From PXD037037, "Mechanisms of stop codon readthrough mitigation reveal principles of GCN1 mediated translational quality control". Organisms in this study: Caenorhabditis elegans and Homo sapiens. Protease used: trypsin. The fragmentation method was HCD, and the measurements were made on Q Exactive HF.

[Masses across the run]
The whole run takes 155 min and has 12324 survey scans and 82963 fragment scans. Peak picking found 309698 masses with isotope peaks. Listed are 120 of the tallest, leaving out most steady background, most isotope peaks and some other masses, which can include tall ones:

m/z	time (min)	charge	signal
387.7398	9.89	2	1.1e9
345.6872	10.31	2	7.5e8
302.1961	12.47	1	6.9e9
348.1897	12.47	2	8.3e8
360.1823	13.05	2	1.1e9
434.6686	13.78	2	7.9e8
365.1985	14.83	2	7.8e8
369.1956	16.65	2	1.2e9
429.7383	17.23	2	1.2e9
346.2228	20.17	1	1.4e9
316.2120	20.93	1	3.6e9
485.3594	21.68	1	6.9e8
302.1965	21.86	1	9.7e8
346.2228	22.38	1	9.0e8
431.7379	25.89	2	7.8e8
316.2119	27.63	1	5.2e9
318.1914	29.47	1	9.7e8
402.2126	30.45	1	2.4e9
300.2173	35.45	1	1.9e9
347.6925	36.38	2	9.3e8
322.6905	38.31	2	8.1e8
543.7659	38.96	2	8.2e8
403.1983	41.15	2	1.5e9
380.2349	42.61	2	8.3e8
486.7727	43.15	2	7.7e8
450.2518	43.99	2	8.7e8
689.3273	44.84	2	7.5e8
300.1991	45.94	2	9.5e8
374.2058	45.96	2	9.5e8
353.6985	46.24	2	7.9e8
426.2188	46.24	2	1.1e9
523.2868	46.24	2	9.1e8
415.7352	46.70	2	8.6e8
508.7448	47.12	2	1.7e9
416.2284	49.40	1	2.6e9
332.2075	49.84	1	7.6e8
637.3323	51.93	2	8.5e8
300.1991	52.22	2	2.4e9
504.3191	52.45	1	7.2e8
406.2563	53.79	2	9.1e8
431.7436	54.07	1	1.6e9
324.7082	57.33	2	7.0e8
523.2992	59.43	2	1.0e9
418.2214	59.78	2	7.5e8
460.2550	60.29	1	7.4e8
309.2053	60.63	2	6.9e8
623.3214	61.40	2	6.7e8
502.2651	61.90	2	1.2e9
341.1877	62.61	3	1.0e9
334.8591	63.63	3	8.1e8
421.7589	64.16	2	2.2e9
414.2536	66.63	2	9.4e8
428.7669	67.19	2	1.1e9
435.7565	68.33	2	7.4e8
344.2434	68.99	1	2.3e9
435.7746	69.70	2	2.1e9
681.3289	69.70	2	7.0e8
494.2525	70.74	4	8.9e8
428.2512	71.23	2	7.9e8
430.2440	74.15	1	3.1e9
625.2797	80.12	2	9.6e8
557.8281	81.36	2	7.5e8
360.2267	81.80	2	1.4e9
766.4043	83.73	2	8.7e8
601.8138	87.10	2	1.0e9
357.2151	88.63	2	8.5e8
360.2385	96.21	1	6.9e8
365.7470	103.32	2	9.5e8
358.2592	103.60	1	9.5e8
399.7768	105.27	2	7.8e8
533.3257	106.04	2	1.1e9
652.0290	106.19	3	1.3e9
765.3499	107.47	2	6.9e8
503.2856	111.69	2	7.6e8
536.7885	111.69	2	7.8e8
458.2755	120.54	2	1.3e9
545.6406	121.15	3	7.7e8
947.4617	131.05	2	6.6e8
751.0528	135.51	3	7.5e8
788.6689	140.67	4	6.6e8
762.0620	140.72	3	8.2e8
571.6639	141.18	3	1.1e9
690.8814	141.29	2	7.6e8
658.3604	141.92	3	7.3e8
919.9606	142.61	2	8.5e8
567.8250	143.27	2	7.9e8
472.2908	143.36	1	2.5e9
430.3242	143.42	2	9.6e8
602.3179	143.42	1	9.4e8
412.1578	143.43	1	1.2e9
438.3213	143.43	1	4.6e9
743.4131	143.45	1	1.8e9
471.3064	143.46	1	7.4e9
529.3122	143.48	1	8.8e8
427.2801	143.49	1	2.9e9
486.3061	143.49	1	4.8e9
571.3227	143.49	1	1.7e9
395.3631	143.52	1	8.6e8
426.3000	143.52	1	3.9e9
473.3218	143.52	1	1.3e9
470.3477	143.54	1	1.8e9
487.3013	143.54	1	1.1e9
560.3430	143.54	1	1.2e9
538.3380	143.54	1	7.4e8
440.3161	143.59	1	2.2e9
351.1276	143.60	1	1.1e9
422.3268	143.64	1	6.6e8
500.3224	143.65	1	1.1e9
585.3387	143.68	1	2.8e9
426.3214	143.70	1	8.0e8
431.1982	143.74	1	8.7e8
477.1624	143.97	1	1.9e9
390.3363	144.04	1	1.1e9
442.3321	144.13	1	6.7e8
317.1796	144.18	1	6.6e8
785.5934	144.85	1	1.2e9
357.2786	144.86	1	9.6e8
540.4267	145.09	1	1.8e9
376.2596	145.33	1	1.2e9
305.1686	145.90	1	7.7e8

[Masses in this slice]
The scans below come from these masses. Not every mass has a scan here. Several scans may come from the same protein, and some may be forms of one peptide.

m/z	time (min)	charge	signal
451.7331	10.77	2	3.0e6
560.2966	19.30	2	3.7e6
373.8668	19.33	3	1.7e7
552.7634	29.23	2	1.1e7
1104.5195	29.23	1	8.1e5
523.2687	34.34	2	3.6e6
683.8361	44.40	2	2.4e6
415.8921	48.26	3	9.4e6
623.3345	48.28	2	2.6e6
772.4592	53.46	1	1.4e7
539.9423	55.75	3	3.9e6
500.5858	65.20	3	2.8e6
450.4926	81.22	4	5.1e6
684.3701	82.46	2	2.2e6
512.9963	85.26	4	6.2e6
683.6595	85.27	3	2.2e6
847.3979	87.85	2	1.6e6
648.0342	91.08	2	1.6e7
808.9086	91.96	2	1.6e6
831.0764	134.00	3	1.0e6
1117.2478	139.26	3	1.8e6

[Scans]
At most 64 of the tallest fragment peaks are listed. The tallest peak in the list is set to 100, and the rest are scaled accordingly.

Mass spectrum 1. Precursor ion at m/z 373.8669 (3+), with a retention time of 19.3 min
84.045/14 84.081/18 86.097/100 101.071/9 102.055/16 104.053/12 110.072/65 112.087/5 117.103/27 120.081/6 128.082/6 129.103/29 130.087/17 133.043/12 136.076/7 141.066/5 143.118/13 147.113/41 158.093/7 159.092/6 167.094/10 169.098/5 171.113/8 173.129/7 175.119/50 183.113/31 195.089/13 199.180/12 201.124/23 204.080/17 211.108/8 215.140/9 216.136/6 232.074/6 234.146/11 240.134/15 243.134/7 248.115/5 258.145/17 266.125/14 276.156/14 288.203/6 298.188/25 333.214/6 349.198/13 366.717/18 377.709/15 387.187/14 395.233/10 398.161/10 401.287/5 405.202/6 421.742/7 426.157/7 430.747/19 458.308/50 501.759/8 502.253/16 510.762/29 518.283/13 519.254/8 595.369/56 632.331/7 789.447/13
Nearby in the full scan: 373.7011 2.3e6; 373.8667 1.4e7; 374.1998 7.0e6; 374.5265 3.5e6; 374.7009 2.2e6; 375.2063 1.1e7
What it could be:
- VC[+57.0215]AGHHGLIR (0.99)
Protein: Small ribosomal subunit protein uS14 (rps-29, P90983)
What each peak is: 86.097 [L/I immonium], 110.072 [H immonium], 112.087 [R-NH3 immonium], 133.043 [C(cam) immonium], 143.118 [int. GL-CO], 158.093 [y1-NH3], 167.094 [int. GH-CO], 171.113 [int. GL], 175.119 [y1], 195.089 [int. GH], 204.080 [int. C[+57.0215]A-CO], 232.074 [int. C[+57.0215]A], 266.125 [int. AGH], 288.203 [y2], 298.188 [y5++], 366.717 [y6++], 401.287 [y3], 426.157 [int. C[+57.0215]AGH], 430.747 [y8++], 458.308 [y4], 502.253 [y9-NH3++], 510.762 [y9++], 595.369 [y5], 789.447 [y7]

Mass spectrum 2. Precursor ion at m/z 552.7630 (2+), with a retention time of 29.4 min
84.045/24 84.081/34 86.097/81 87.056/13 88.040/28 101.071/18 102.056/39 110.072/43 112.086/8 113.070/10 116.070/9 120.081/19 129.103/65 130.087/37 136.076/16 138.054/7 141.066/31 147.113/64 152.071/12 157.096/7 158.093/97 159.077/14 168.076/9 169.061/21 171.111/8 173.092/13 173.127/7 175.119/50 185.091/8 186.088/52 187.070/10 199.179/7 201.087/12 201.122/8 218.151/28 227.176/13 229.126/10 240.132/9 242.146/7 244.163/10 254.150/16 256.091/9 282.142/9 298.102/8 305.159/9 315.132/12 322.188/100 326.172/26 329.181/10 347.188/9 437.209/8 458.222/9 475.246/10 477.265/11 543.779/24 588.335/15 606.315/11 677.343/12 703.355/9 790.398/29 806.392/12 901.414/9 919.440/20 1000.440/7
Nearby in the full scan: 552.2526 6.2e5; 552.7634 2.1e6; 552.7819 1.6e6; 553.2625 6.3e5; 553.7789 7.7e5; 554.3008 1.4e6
What it could be:
- NAESDLQEAK (0.99)
Protein: DUF4476 domain-containing protein (CELE_R148.3, Q8ITY8)
What each peak is: 84.045 [E-H2O immonium], 84.081 [K-NH3 immonium], 86.097 [L/I immonium], 87.056 [a1], 88.040 [D immonium], 101.071 [Q immonium], 102.056 [E immonium], 129.103 [y1-H2O], 130.087 [y1-NH3], 147.113 [y1], 158.093 [a2], 168.076 [b2-H2O], 169.061 [b2-NH3], 173.092 [int. AE-CO], 186.088 [b2], 201.087 [int. AE], 201.122 [y2-NH3], 218.151 [y2], 298.102 [b3-NH3], 315.132 [b3], 329.181 [y3-H2O], 347.188 [y3], 458.222 [y4-NH3], 475.246 [y4], 588.335 [y5], 703.355 [y6], 790.398 [y7], 901.414 [y8-H2O], 919.440 [y8]

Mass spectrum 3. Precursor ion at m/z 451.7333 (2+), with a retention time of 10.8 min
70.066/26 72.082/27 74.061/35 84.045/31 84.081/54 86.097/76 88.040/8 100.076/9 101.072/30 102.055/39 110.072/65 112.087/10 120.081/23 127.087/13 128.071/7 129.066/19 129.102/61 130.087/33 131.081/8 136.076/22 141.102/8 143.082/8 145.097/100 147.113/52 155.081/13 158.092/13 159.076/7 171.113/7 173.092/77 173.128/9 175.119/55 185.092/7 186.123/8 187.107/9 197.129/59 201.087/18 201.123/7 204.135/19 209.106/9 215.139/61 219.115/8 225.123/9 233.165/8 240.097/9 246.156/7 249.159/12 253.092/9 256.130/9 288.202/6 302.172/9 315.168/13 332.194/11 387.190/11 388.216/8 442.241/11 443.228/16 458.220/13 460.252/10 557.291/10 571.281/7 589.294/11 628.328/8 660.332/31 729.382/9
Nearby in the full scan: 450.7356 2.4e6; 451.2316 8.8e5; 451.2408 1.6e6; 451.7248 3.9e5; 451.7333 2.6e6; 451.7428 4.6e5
What it could be:
- EIAEQQGK (0.99)
Protein: AAA+ ATPase domain-containing protein (CELE_Y53F4B.9, Q9NAC1)
What each peak is: 84.045 [E-H2O immonium], 84.081 [K-NH3 immonium], 86.097 [L/I immonium], 101.072 [Q immonium], 102.055 [a1], 129.102 [y1-H2O], 130.087 [y1-NH3], 147.113 [y1], 186.123 [y2-H2O], 187.107 [y2-NH3], 204.135 [y2], 215.139 [a2], 225.123 [b2-H2O], 315.168 [y3-NH3], 332.194 [y3], 442.241 [y4-H2O], 443.228 [y4-NH3], 460.252 [y4], 589.294 [y5], 660.332 [y6]

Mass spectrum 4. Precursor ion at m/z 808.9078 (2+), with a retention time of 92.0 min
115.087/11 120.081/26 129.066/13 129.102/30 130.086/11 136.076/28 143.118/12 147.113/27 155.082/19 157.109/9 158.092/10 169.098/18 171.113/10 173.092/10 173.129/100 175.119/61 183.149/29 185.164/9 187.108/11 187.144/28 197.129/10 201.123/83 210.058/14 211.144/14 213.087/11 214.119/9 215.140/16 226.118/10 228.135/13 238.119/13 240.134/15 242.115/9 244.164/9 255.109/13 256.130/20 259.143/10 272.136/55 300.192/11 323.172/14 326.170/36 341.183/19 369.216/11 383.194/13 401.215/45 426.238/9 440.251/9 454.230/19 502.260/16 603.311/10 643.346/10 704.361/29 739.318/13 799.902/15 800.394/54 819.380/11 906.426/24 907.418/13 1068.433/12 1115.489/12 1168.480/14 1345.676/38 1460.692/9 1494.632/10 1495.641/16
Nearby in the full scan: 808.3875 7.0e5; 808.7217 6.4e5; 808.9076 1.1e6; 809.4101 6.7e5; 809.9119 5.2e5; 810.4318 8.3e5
What it could be:
- RDPQSIC[+57.0215]EELLTR (0.90)
Protein: Probable protein phosphatase 2C T23F11.1 (ppm-2, P49596)
What each peak is: 157.109 [y1-H2O], 158.092 [y1-NH3], 175.119 [y1], 255.109 [b2-NH3], 259.143 [y2-NH3], 272.136 [b2], 426.238 [int. PQSI], 799.902 [parent-H2O++], 800.394 [parent-NH3++], 1115.489 [b9], 1345.676 [y11], 1460.692 [y12]

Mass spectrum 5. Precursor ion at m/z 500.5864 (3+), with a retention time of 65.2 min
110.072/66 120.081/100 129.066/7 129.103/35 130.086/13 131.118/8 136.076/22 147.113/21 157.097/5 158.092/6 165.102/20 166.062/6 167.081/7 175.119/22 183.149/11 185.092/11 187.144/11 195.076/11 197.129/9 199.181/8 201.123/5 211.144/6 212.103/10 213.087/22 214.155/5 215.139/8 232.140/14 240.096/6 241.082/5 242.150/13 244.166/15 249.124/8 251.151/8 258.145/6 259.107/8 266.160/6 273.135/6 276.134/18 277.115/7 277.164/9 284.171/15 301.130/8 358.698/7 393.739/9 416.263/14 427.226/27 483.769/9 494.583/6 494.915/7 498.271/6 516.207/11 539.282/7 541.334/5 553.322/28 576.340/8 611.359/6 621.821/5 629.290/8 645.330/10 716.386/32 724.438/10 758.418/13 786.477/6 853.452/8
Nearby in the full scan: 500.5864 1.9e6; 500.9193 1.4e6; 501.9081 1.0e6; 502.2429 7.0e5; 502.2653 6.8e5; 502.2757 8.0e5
What it could be:
- QEFEIHYHQIR (0.99)
Protein: DUF4476 domain-containing protein (CELE_R148.3, Q8ITY8)
What each peak is: 110.072 [H immonium], 120.081 [F immonium], 136.076 [Y immonium], 158.092 [y1-NH3], 175.119 [y1], 214.155 [int. QI-CO], 240.096 [b2-H2O], 241.082 [b2-NH3], 242.150 [int. QI], 251.151 [int. IH], 273.135 [int. HY-CO], 277.164 [y4++], 301.130 [int. HY], 358.698 [y5++], 416.263 [y3], 427.226 [y6++], 483.769 [y7++], 494.583 [parent-H2O+++], 494.915 [parent-NH3+++], 516.207 [b4-H2O], 539.282 [y8-H2O++], 553.322 [y4], 621.821 [y9++], 629.290 [b5-H2O], 716.386 [y5], 853.452 [y6]

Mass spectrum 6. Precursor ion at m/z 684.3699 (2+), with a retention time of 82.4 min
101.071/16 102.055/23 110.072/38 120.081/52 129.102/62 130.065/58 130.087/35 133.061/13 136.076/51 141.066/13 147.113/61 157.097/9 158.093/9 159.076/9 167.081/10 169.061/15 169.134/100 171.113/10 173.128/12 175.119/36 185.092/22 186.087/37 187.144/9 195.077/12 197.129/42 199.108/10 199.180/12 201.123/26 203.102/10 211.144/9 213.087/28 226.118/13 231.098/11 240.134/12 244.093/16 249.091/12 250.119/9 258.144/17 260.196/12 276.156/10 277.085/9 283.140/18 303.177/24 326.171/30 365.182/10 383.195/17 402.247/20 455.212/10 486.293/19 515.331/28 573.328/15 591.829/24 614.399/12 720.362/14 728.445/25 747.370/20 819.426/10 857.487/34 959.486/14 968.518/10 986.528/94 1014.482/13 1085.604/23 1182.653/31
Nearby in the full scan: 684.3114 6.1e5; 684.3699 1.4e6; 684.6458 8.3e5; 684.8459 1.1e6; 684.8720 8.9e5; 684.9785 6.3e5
What it could be:
- ANPVEENVIVGAR (0.99)
Protein: DDB1- and CUL4-associated factor 13 (dcaf-13, Q23494)
What each peak is: 102.055 [E immonium], 158.093 [a2], 169.061 [b2-NH3], 175.119 [y1], 186.087 [b2], 283.140 [b3], 303.177 [y3], 326.171 [int. PVE], 365.182 [b4-NH3], 402.247 [y4], 455.212 [int. PVEE], 515.331 [y5], 591.829 [y11++], 614.399 [y6], 728.445 [y7], 857.487 [y8], 968.518 [y9-H2O], 986.528 [y9], 1085.604 [y10], 1182.653 [y11]

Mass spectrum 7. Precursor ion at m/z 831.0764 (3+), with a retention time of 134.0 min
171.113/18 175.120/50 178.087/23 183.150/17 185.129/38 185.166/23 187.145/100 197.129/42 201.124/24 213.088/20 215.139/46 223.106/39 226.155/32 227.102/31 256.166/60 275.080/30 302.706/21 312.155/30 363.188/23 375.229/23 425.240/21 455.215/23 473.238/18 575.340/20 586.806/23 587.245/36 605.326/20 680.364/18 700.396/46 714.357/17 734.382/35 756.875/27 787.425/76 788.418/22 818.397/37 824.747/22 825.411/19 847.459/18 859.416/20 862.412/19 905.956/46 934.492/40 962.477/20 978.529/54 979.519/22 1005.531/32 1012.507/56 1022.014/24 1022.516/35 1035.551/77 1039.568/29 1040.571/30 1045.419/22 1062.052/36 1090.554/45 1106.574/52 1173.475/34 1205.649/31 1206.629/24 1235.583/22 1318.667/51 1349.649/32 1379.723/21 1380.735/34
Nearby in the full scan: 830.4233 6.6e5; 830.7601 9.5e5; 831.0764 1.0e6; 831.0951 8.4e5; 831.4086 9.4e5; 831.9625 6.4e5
What it could be:
- NC[+57.0215]DTKPAEEQIVTAFPDVITDK (0.99)
Protein: Probable protein phosphatase 2C T23F11.1 (ppm-2, P49596)
What each peak is: 275.080 [b2], 312.155 [int. PDV], 363.188 [y3], 425.240 [int. PDVI], 575.340 [y5], 587.245 [b10++], 787.425 [y7], 788.418 [y14++], 825.411 [parent-NH3+++], 934.492 [y8], 1005.531 [y9], 1045.419 [b9], 1106.574 [y10], 1173.475 [b10], 1205.649 [y11]

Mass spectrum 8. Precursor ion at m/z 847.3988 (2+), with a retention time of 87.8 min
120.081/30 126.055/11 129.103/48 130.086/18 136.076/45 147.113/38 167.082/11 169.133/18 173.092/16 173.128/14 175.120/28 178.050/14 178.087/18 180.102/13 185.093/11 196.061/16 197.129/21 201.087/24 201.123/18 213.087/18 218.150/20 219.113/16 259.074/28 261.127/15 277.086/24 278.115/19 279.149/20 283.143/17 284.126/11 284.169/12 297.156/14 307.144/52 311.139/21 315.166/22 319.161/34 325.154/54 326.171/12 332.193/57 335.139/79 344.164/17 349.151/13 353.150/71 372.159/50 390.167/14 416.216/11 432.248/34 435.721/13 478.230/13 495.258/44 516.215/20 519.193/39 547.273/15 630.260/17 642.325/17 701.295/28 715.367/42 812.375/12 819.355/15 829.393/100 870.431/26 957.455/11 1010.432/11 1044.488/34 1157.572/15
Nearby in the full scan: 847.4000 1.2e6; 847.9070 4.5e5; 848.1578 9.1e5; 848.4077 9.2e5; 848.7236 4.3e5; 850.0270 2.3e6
What it could be:
- EM[+15.9949]LM[+15.9949]ISQNPADIGDK (0.99)
Protein: DUF4476 domain-containing protein (CELE_R148.3, Q8ITY8)
What each peak is: 129.103 [y1-H2O], 130.086 [y1-NH3], 147.113 [y1], 213.087 [b2-CH4SO], 259.074 [b2-H2O], 277.086 [b2], 283.143 [int. NPA], 284.126 [int. PAD], 319.161 [y3], 326.171 [b3-CH4SO], 372.159 [b3-H2O], 390.167 [b3], 432.248 [y4], 519.193 [b4-H2O], 547.273 [y5], 715.367 [y7], 812.375 [y8-NH3], 829.393 [y8], 957.455 [y9], 1044.488 [y10], 1157.572 [y11]

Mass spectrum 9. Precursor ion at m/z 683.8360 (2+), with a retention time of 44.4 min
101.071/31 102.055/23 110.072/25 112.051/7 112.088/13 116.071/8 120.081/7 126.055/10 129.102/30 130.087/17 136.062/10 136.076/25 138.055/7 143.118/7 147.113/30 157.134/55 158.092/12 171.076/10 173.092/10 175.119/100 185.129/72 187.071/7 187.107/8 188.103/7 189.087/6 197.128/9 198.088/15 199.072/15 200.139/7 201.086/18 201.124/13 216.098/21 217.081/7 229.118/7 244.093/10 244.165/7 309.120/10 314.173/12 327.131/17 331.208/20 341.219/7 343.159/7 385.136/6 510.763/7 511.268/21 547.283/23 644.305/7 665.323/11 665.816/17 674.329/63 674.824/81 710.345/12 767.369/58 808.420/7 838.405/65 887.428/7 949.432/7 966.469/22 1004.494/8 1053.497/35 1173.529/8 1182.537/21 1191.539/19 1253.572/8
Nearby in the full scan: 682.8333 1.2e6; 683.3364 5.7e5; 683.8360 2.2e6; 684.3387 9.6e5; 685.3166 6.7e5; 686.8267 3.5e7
What it could be:
- LAESQAGYSEGVR (0.99)
Protein: AAA+ ATPase domain-containing protein (CELE_Y53F4B.9, Q9NAC1)
What each peak is: 101.071 [Q immonium], 102.055 [E immonium], 112.088 [R-NH3 immonium], 136.076 [Y immonium], 157.134 [a2], 158.092 [y1-NH3], 173.092 [int. AE-CO], 175.119 [y1], 185.129 [b2], 187.071 [int. EG], 188.103 [int. SQ-CO], 189.087 [int. ES-CO], 198.088 [int. SQ-H2O], 199.072 [int. ES-H2O], 201.086 [int. AE], 216.098 [int. SQ], 217.081 [int. ES], 314.173 [b3], 331.208 [y3], 547.283 [y5], 674.824 [parent-H2O++], 710.345 [y6], 767.369 [y7], 838.405 [y8], 949.432 [y9-NH3], 966.469 [y9], 1053.497 [y10], 1182.537 [y11], 1253.572 [y12]

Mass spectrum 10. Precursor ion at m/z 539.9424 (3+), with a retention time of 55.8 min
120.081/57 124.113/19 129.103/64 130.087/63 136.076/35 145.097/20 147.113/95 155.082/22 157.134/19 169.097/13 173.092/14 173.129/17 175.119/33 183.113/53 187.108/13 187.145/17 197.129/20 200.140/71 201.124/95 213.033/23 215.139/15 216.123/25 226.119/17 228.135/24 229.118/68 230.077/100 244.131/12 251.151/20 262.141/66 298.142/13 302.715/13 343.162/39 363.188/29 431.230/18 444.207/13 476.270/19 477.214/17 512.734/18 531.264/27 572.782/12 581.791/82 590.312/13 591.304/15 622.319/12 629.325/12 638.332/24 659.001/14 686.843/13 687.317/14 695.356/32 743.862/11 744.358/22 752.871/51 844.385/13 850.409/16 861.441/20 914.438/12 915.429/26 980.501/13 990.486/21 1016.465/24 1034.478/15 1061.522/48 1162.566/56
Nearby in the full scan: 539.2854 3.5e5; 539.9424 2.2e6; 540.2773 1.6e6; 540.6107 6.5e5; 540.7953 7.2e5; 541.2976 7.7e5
What it could be:
- IDNLTAENRDLTDK (0.99)
Protein: DUF4476 domain-containing protein (CELE_R148.3, Q8ITY8)
What each peak is: 129.103 [y1-H2O], 130.087 [y1-NH3], 147.113 [y1], 173.092 [y3-H2O++], 187.145 [int. LT-CO], 197.129 [int. LT-H2O], 200.140 [int. NL-CO], 201.124 [a2], 215.139 [int. LT], 228.135 [int. NL], 229.118 [b2], 230.077 [int. DN], 244.131 [y2-H2O], 262.141 [y2], 343.162 [b3], 363.188 [y3], 431.230 [y7++], 444.207 [int. DNLT], 476.270 [y4], 531.264 [y9++], 572.782 [y10-H2O++], 581.791 [y10++], 591.304 [y5], 629.325 [y11-H2O++], 638.332 [y11++], 686.843 [y12-NH3++], 695.356 [y12++], 743.862 [y13-H2O++], 744.358 [y13-NH3++], 752.871 [y13++], 861.441 [y7], 990.486 [y8], 1061.522 [y9], 1162.566 [y10]

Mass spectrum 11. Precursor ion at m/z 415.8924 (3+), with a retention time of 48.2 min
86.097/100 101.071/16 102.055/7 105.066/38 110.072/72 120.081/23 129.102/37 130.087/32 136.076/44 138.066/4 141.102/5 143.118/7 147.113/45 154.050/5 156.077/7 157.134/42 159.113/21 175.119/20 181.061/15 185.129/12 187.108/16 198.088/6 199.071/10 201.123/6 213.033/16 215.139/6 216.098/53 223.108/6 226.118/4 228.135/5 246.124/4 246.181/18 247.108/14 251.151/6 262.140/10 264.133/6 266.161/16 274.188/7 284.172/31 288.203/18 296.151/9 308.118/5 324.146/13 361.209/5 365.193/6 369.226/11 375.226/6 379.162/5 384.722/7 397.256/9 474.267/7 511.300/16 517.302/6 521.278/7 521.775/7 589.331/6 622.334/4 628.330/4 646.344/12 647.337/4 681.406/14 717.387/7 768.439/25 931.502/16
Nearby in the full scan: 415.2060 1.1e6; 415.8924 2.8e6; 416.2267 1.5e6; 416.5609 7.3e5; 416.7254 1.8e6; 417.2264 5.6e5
What it could be:
- VSQYSGINLHK (0.99)
Protein: Probable protein phosphatase 2C T23F11.1 (ppm-2, P49596)
What each peak is: 86.097 [L/I immonium], 101.071 [Q immonium], 110.072 [H immonium], 129.102 [y1-H2O], 130.087 [y1-NH3], 136.076 [Y immonium], 147.113 [y1], 159.113 [a2], 187.108 [b2], 198.088 [int. SQ-H2O], 216.098 [int. SQ], 228.135 [int. IN], 251.151 [int. LH], 266.161 [y2-H2O], 284.172 [y2], 365.193 [int. NLH], 379.162 [int. SQY], 384.722 [y7++], 397.256 [y3], 511.300 [y4], 521.278 [y9-H2O++], 521.775 [y9-NH3++], 681.406 [y6], 768.439 [y7], 931.502 [y8]

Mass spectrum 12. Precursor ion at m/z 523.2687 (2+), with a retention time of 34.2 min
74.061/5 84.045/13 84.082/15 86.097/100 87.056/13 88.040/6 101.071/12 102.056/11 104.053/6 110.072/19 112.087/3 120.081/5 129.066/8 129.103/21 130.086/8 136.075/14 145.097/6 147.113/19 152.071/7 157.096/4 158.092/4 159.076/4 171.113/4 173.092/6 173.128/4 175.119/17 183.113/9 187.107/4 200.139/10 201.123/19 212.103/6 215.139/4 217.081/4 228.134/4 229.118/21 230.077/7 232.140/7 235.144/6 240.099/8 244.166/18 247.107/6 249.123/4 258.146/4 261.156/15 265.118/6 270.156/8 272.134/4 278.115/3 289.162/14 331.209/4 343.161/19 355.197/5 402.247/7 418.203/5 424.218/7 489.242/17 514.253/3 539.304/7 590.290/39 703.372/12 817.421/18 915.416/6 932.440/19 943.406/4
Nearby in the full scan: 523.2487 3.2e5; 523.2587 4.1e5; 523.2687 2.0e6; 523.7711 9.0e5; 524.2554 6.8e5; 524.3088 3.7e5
Relative to scan 10, this peptide measures about 572.28 Da lighter. Recurring here: scan 10's b2 and b3. Moved by the same mass: that scan's y7 to 289.162 (y2 here), y8 to 418.203 (y3 here), y9 to 489.242 (y4 here), y10 to 590.290 (y5 here).
What it could be:
- IDNLTAENR (0.99)
Protein: DUF4476 domain-containing protein (CELE_R148.3, Q8ITY8)
What each peak is: 74.061 [T immonium], 84.045 [E-H2O immonium], 86.097 [L/I immonium], 87.056 [N immonium], 88.040 [D immonium], 102.056 [E immonium], 112.087 [R-NH3 immonium], 145.097 [int. TA-CO], 158.092 [y1-NH3], 173.092 [int. TA], 175.119 [y1], 200.139 [int. NL-CO], 201.123 [a2], 215.139 [int. LT], 228.134 [int. NL], 229.118 [b2], 230.077 [int. DN], 272.134 [y2-NH3], 289.162 [y2], 343.161 [b3], 418.203 [y3], 489.242 [y4], 590.290 [y5], 703.372 [y6], 817.421 [y7], 915.416 [y8-NH3], 932.440 [y8]

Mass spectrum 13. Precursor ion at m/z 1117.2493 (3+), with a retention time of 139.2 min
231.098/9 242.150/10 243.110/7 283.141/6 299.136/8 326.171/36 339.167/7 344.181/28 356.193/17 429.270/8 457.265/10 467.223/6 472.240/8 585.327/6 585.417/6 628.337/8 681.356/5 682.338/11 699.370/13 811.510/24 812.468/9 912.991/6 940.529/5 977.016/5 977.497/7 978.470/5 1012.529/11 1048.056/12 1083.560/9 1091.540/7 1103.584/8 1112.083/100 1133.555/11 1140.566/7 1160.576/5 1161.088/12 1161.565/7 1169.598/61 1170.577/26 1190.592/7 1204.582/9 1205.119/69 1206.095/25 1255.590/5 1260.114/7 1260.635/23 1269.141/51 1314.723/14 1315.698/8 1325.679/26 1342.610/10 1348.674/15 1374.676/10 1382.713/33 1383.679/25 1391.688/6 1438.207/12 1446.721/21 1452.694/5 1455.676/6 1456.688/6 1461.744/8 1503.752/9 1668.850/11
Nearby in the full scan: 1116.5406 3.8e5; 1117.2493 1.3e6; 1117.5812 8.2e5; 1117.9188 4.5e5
What it could be:
- ITEIQNLQAN[+0.9840]GAAAQRPEQPNYEPELLALR selected as M+1 (0.90)
Protein: DUF4476 domain-containing protein (CELE_R148.3, Q8ITY8)
What each peak is: 231.098 [int. TE], 242.150 [int. IQ], 243.110 [int. QN], 326.171 [b3-H2O], 344.181 [b3], 356.193 [int. IQN], 429.270 [a4], 457.265 [b4], 472.240 [int. TEIQ], 585.327 [b5], 585.417 [y5], 681.356 [b6-H2O], 682.338 [b6-NH3], 699.370 [b6], 811.510 [y7], 912.991 [y15++], 940.529 [b8], 977.016 [y16++], 1012.529 [y17++], 1048.056 [y18++], 1083.560 [y19++], 1103.584 [y20-NH3++], 1112.083 [y20++], 1160.576 [y21-H2O++], 1161.088 [y21-NH3++], 1169.598 [y21++], 1205.119 [y22++], 1260.114 [y23-H2O++], 1260.635 [y23-NH3++], 1269.141 [y23++], 1314.723 [y11], 1325.679 [b13], 1382.713 [y25++], 1438.207 [y26-NH3++], 1446.721 [y26++], 1668.850 [y14]

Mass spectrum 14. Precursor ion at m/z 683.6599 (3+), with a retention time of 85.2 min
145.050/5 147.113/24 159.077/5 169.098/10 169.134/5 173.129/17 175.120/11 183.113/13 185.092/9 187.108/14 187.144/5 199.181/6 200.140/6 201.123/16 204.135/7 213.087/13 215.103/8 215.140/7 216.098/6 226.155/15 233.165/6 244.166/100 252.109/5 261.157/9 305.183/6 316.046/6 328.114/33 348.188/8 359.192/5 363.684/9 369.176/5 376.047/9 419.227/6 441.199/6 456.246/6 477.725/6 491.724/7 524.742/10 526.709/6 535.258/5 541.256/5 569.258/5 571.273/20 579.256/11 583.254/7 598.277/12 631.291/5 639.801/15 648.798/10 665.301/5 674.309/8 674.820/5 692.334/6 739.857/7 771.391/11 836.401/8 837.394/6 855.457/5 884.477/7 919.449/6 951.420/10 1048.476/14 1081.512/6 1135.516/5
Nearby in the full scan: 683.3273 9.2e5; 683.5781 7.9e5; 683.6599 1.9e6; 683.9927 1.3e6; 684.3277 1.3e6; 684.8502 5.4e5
What it could be:
- VDM[+15.9949]EDAHTHLLSLPDDPK (0.90)
Protein: Probable protein phosphatase 2C T23F11.1 (ppm-2, P49596)
What each peak is: 147.113 [y1], 187.108 [a2], 215.103 [b2], 226.155 [y2-H2O], 244.166 [y2], 328.114 [int. PDD], 359.192 [y3], 441.199 [int. LPDD], 526.709 [b9++], 571.273 [y5], 583.254 [b10++], 639.801 [b11++], 674.309 [b12-H2O++], 739.857 [b13++], 771.391 [y7], 884.477 [y8]

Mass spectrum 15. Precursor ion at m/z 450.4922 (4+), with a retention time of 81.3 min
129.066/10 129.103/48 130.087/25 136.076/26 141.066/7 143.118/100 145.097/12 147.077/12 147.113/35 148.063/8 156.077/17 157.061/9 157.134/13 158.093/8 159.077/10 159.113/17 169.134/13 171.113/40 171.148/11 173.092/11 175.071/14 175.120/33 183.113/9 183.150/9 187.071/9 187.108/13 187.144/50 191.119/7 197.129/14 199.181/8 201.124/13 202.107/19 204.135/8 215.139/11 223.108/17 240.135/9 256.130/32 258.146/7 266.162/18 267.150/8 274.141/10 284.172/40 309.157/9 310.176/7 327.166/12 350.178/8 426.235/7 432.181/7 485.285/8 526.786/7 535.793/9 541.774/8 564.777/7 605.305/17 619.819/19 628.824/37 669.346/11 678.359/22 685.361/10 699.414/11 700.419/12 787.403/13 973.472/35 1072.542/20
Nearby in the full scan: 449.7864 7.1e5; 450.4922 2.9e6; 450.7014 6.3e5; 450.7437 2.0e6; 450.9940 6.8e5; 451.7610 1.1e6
What it could be:
- AVSSVVGEARPLSFDHK (0.90)
Protein: Probable protein phosphatase 2C T23F11.1 (ppm-2, P49596)
What each peak is: 129.103 [y1-H2O], 130.087 [y1-NH3], 143.118 [a2], 147.113 [y1], 171.113 [b2], 240.135 [b3-H2O], 256.130 [int. VSS-H2O], 258.146 [b3], 266.162 [y2-H2O], 274.141 [int. VSS], 284.172 [y2], 327.166 [b4-H2O], 426.235 [b5-H2O], 526.786 [y9-H2O++], 535.793 [y9++], 619.819 [y11-H2O++], 628.824 [y11++], 669.346 [y12-H2O++], 678.359 [y12++]

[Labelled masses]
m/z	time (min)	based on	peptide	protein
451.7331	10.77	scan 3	EIAEQQGK	AAA+ ATPase domain-containing protein (Q9NAC1)
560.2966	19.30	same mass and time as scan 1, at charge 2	VC[+57.0215]AGHHGLIR	rps-29
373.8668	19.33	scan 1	VC[+57.0215]AGHHGLIR	rps-29
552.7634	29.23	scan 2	NAESDLQEAK	DUF4476 domain-containing protein (Q8ITY8)
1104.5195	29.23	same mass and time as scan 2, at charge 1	NAESDLQEAK	DUF4476 domain-containing protein (Q8ITY8)
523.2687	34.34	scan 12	IDNLTAENR	DUF4476 domain-containing protein (Q8ITY8)
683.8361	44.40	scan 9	LAESQAGYSEGVR	AAA+ ATPase domain-containing protein (Q9NAC1)
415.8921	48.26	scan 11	VSQYSGINLHK	ppm-2
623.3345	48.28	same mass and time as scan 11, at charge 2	VSQYSGINLHK	ppm-2
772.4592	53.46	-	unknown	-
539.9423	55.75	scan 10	IDNLTAENRDLTDK	DUF4476 domain-containing protein (Q8ITY8)
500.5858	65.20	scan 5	QEFEIHYHQIR	DUF4476 domain-containing protein (Q8ITY8)
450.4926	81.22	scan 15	AVSSVVGEARPLSFDHK	ppm-2
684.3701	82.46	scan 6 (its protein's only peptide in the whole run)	ANPVEENVIVGAR	dcaf-13 (rests on one peptide)
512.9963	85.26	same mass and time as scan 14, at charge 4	VDM[+15.9949]EDAHTHLLSLPDDPK	ppm-2
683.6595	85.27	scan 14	VDM[+15.9949]EDAHTHLLSLPDDPK	ppm-2
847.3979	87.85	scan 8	EM[+15.9949]LM[+15.9949]ISQNPADIGDK	DUF4476 domain-containing protein (Q8ITY8)
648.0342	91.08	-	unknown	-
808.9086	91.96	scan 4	RDPQSIC[+57.0215]EELLTR	ppm-2
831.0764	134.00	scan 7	NC[+57.0215]DTKPAEEQIVTAFPDVITDK	ppm-2
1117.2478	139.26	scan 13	ITEIQNLQAN[+0.9840]GAAAQRPEQPNYEPELLALR selected as M+1	DUF4476 domain-containing protein (Q8ITY8)

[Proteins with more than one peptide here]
- Scans 2, 5, 8, 10, 12 and 13: 6 peptides of DUF4476 domain-containing protein (CELE_R148.3, Q8ITY8). These scans cover residues 120-134, 564-593, 611-621, 694-707 and 838-847 of its 1130 residues.
- Scans 3 and 9: 2 peptides of AAA+ ATPase domain-containing protein (CELE_Y53F4B.9, Q9NAC1). These scans cover residues 782-789 and 1087-1099 of its 1168 residues.
- Scans 4, 7, 11, 14 and 15: 5 peptides of Probable protein phosphatase 2C T23F11.1 (ppm-2, P49596). These scans cover residues 34-51, 66-76, 139-155, 194-215 and 251-263 of its 356 residues.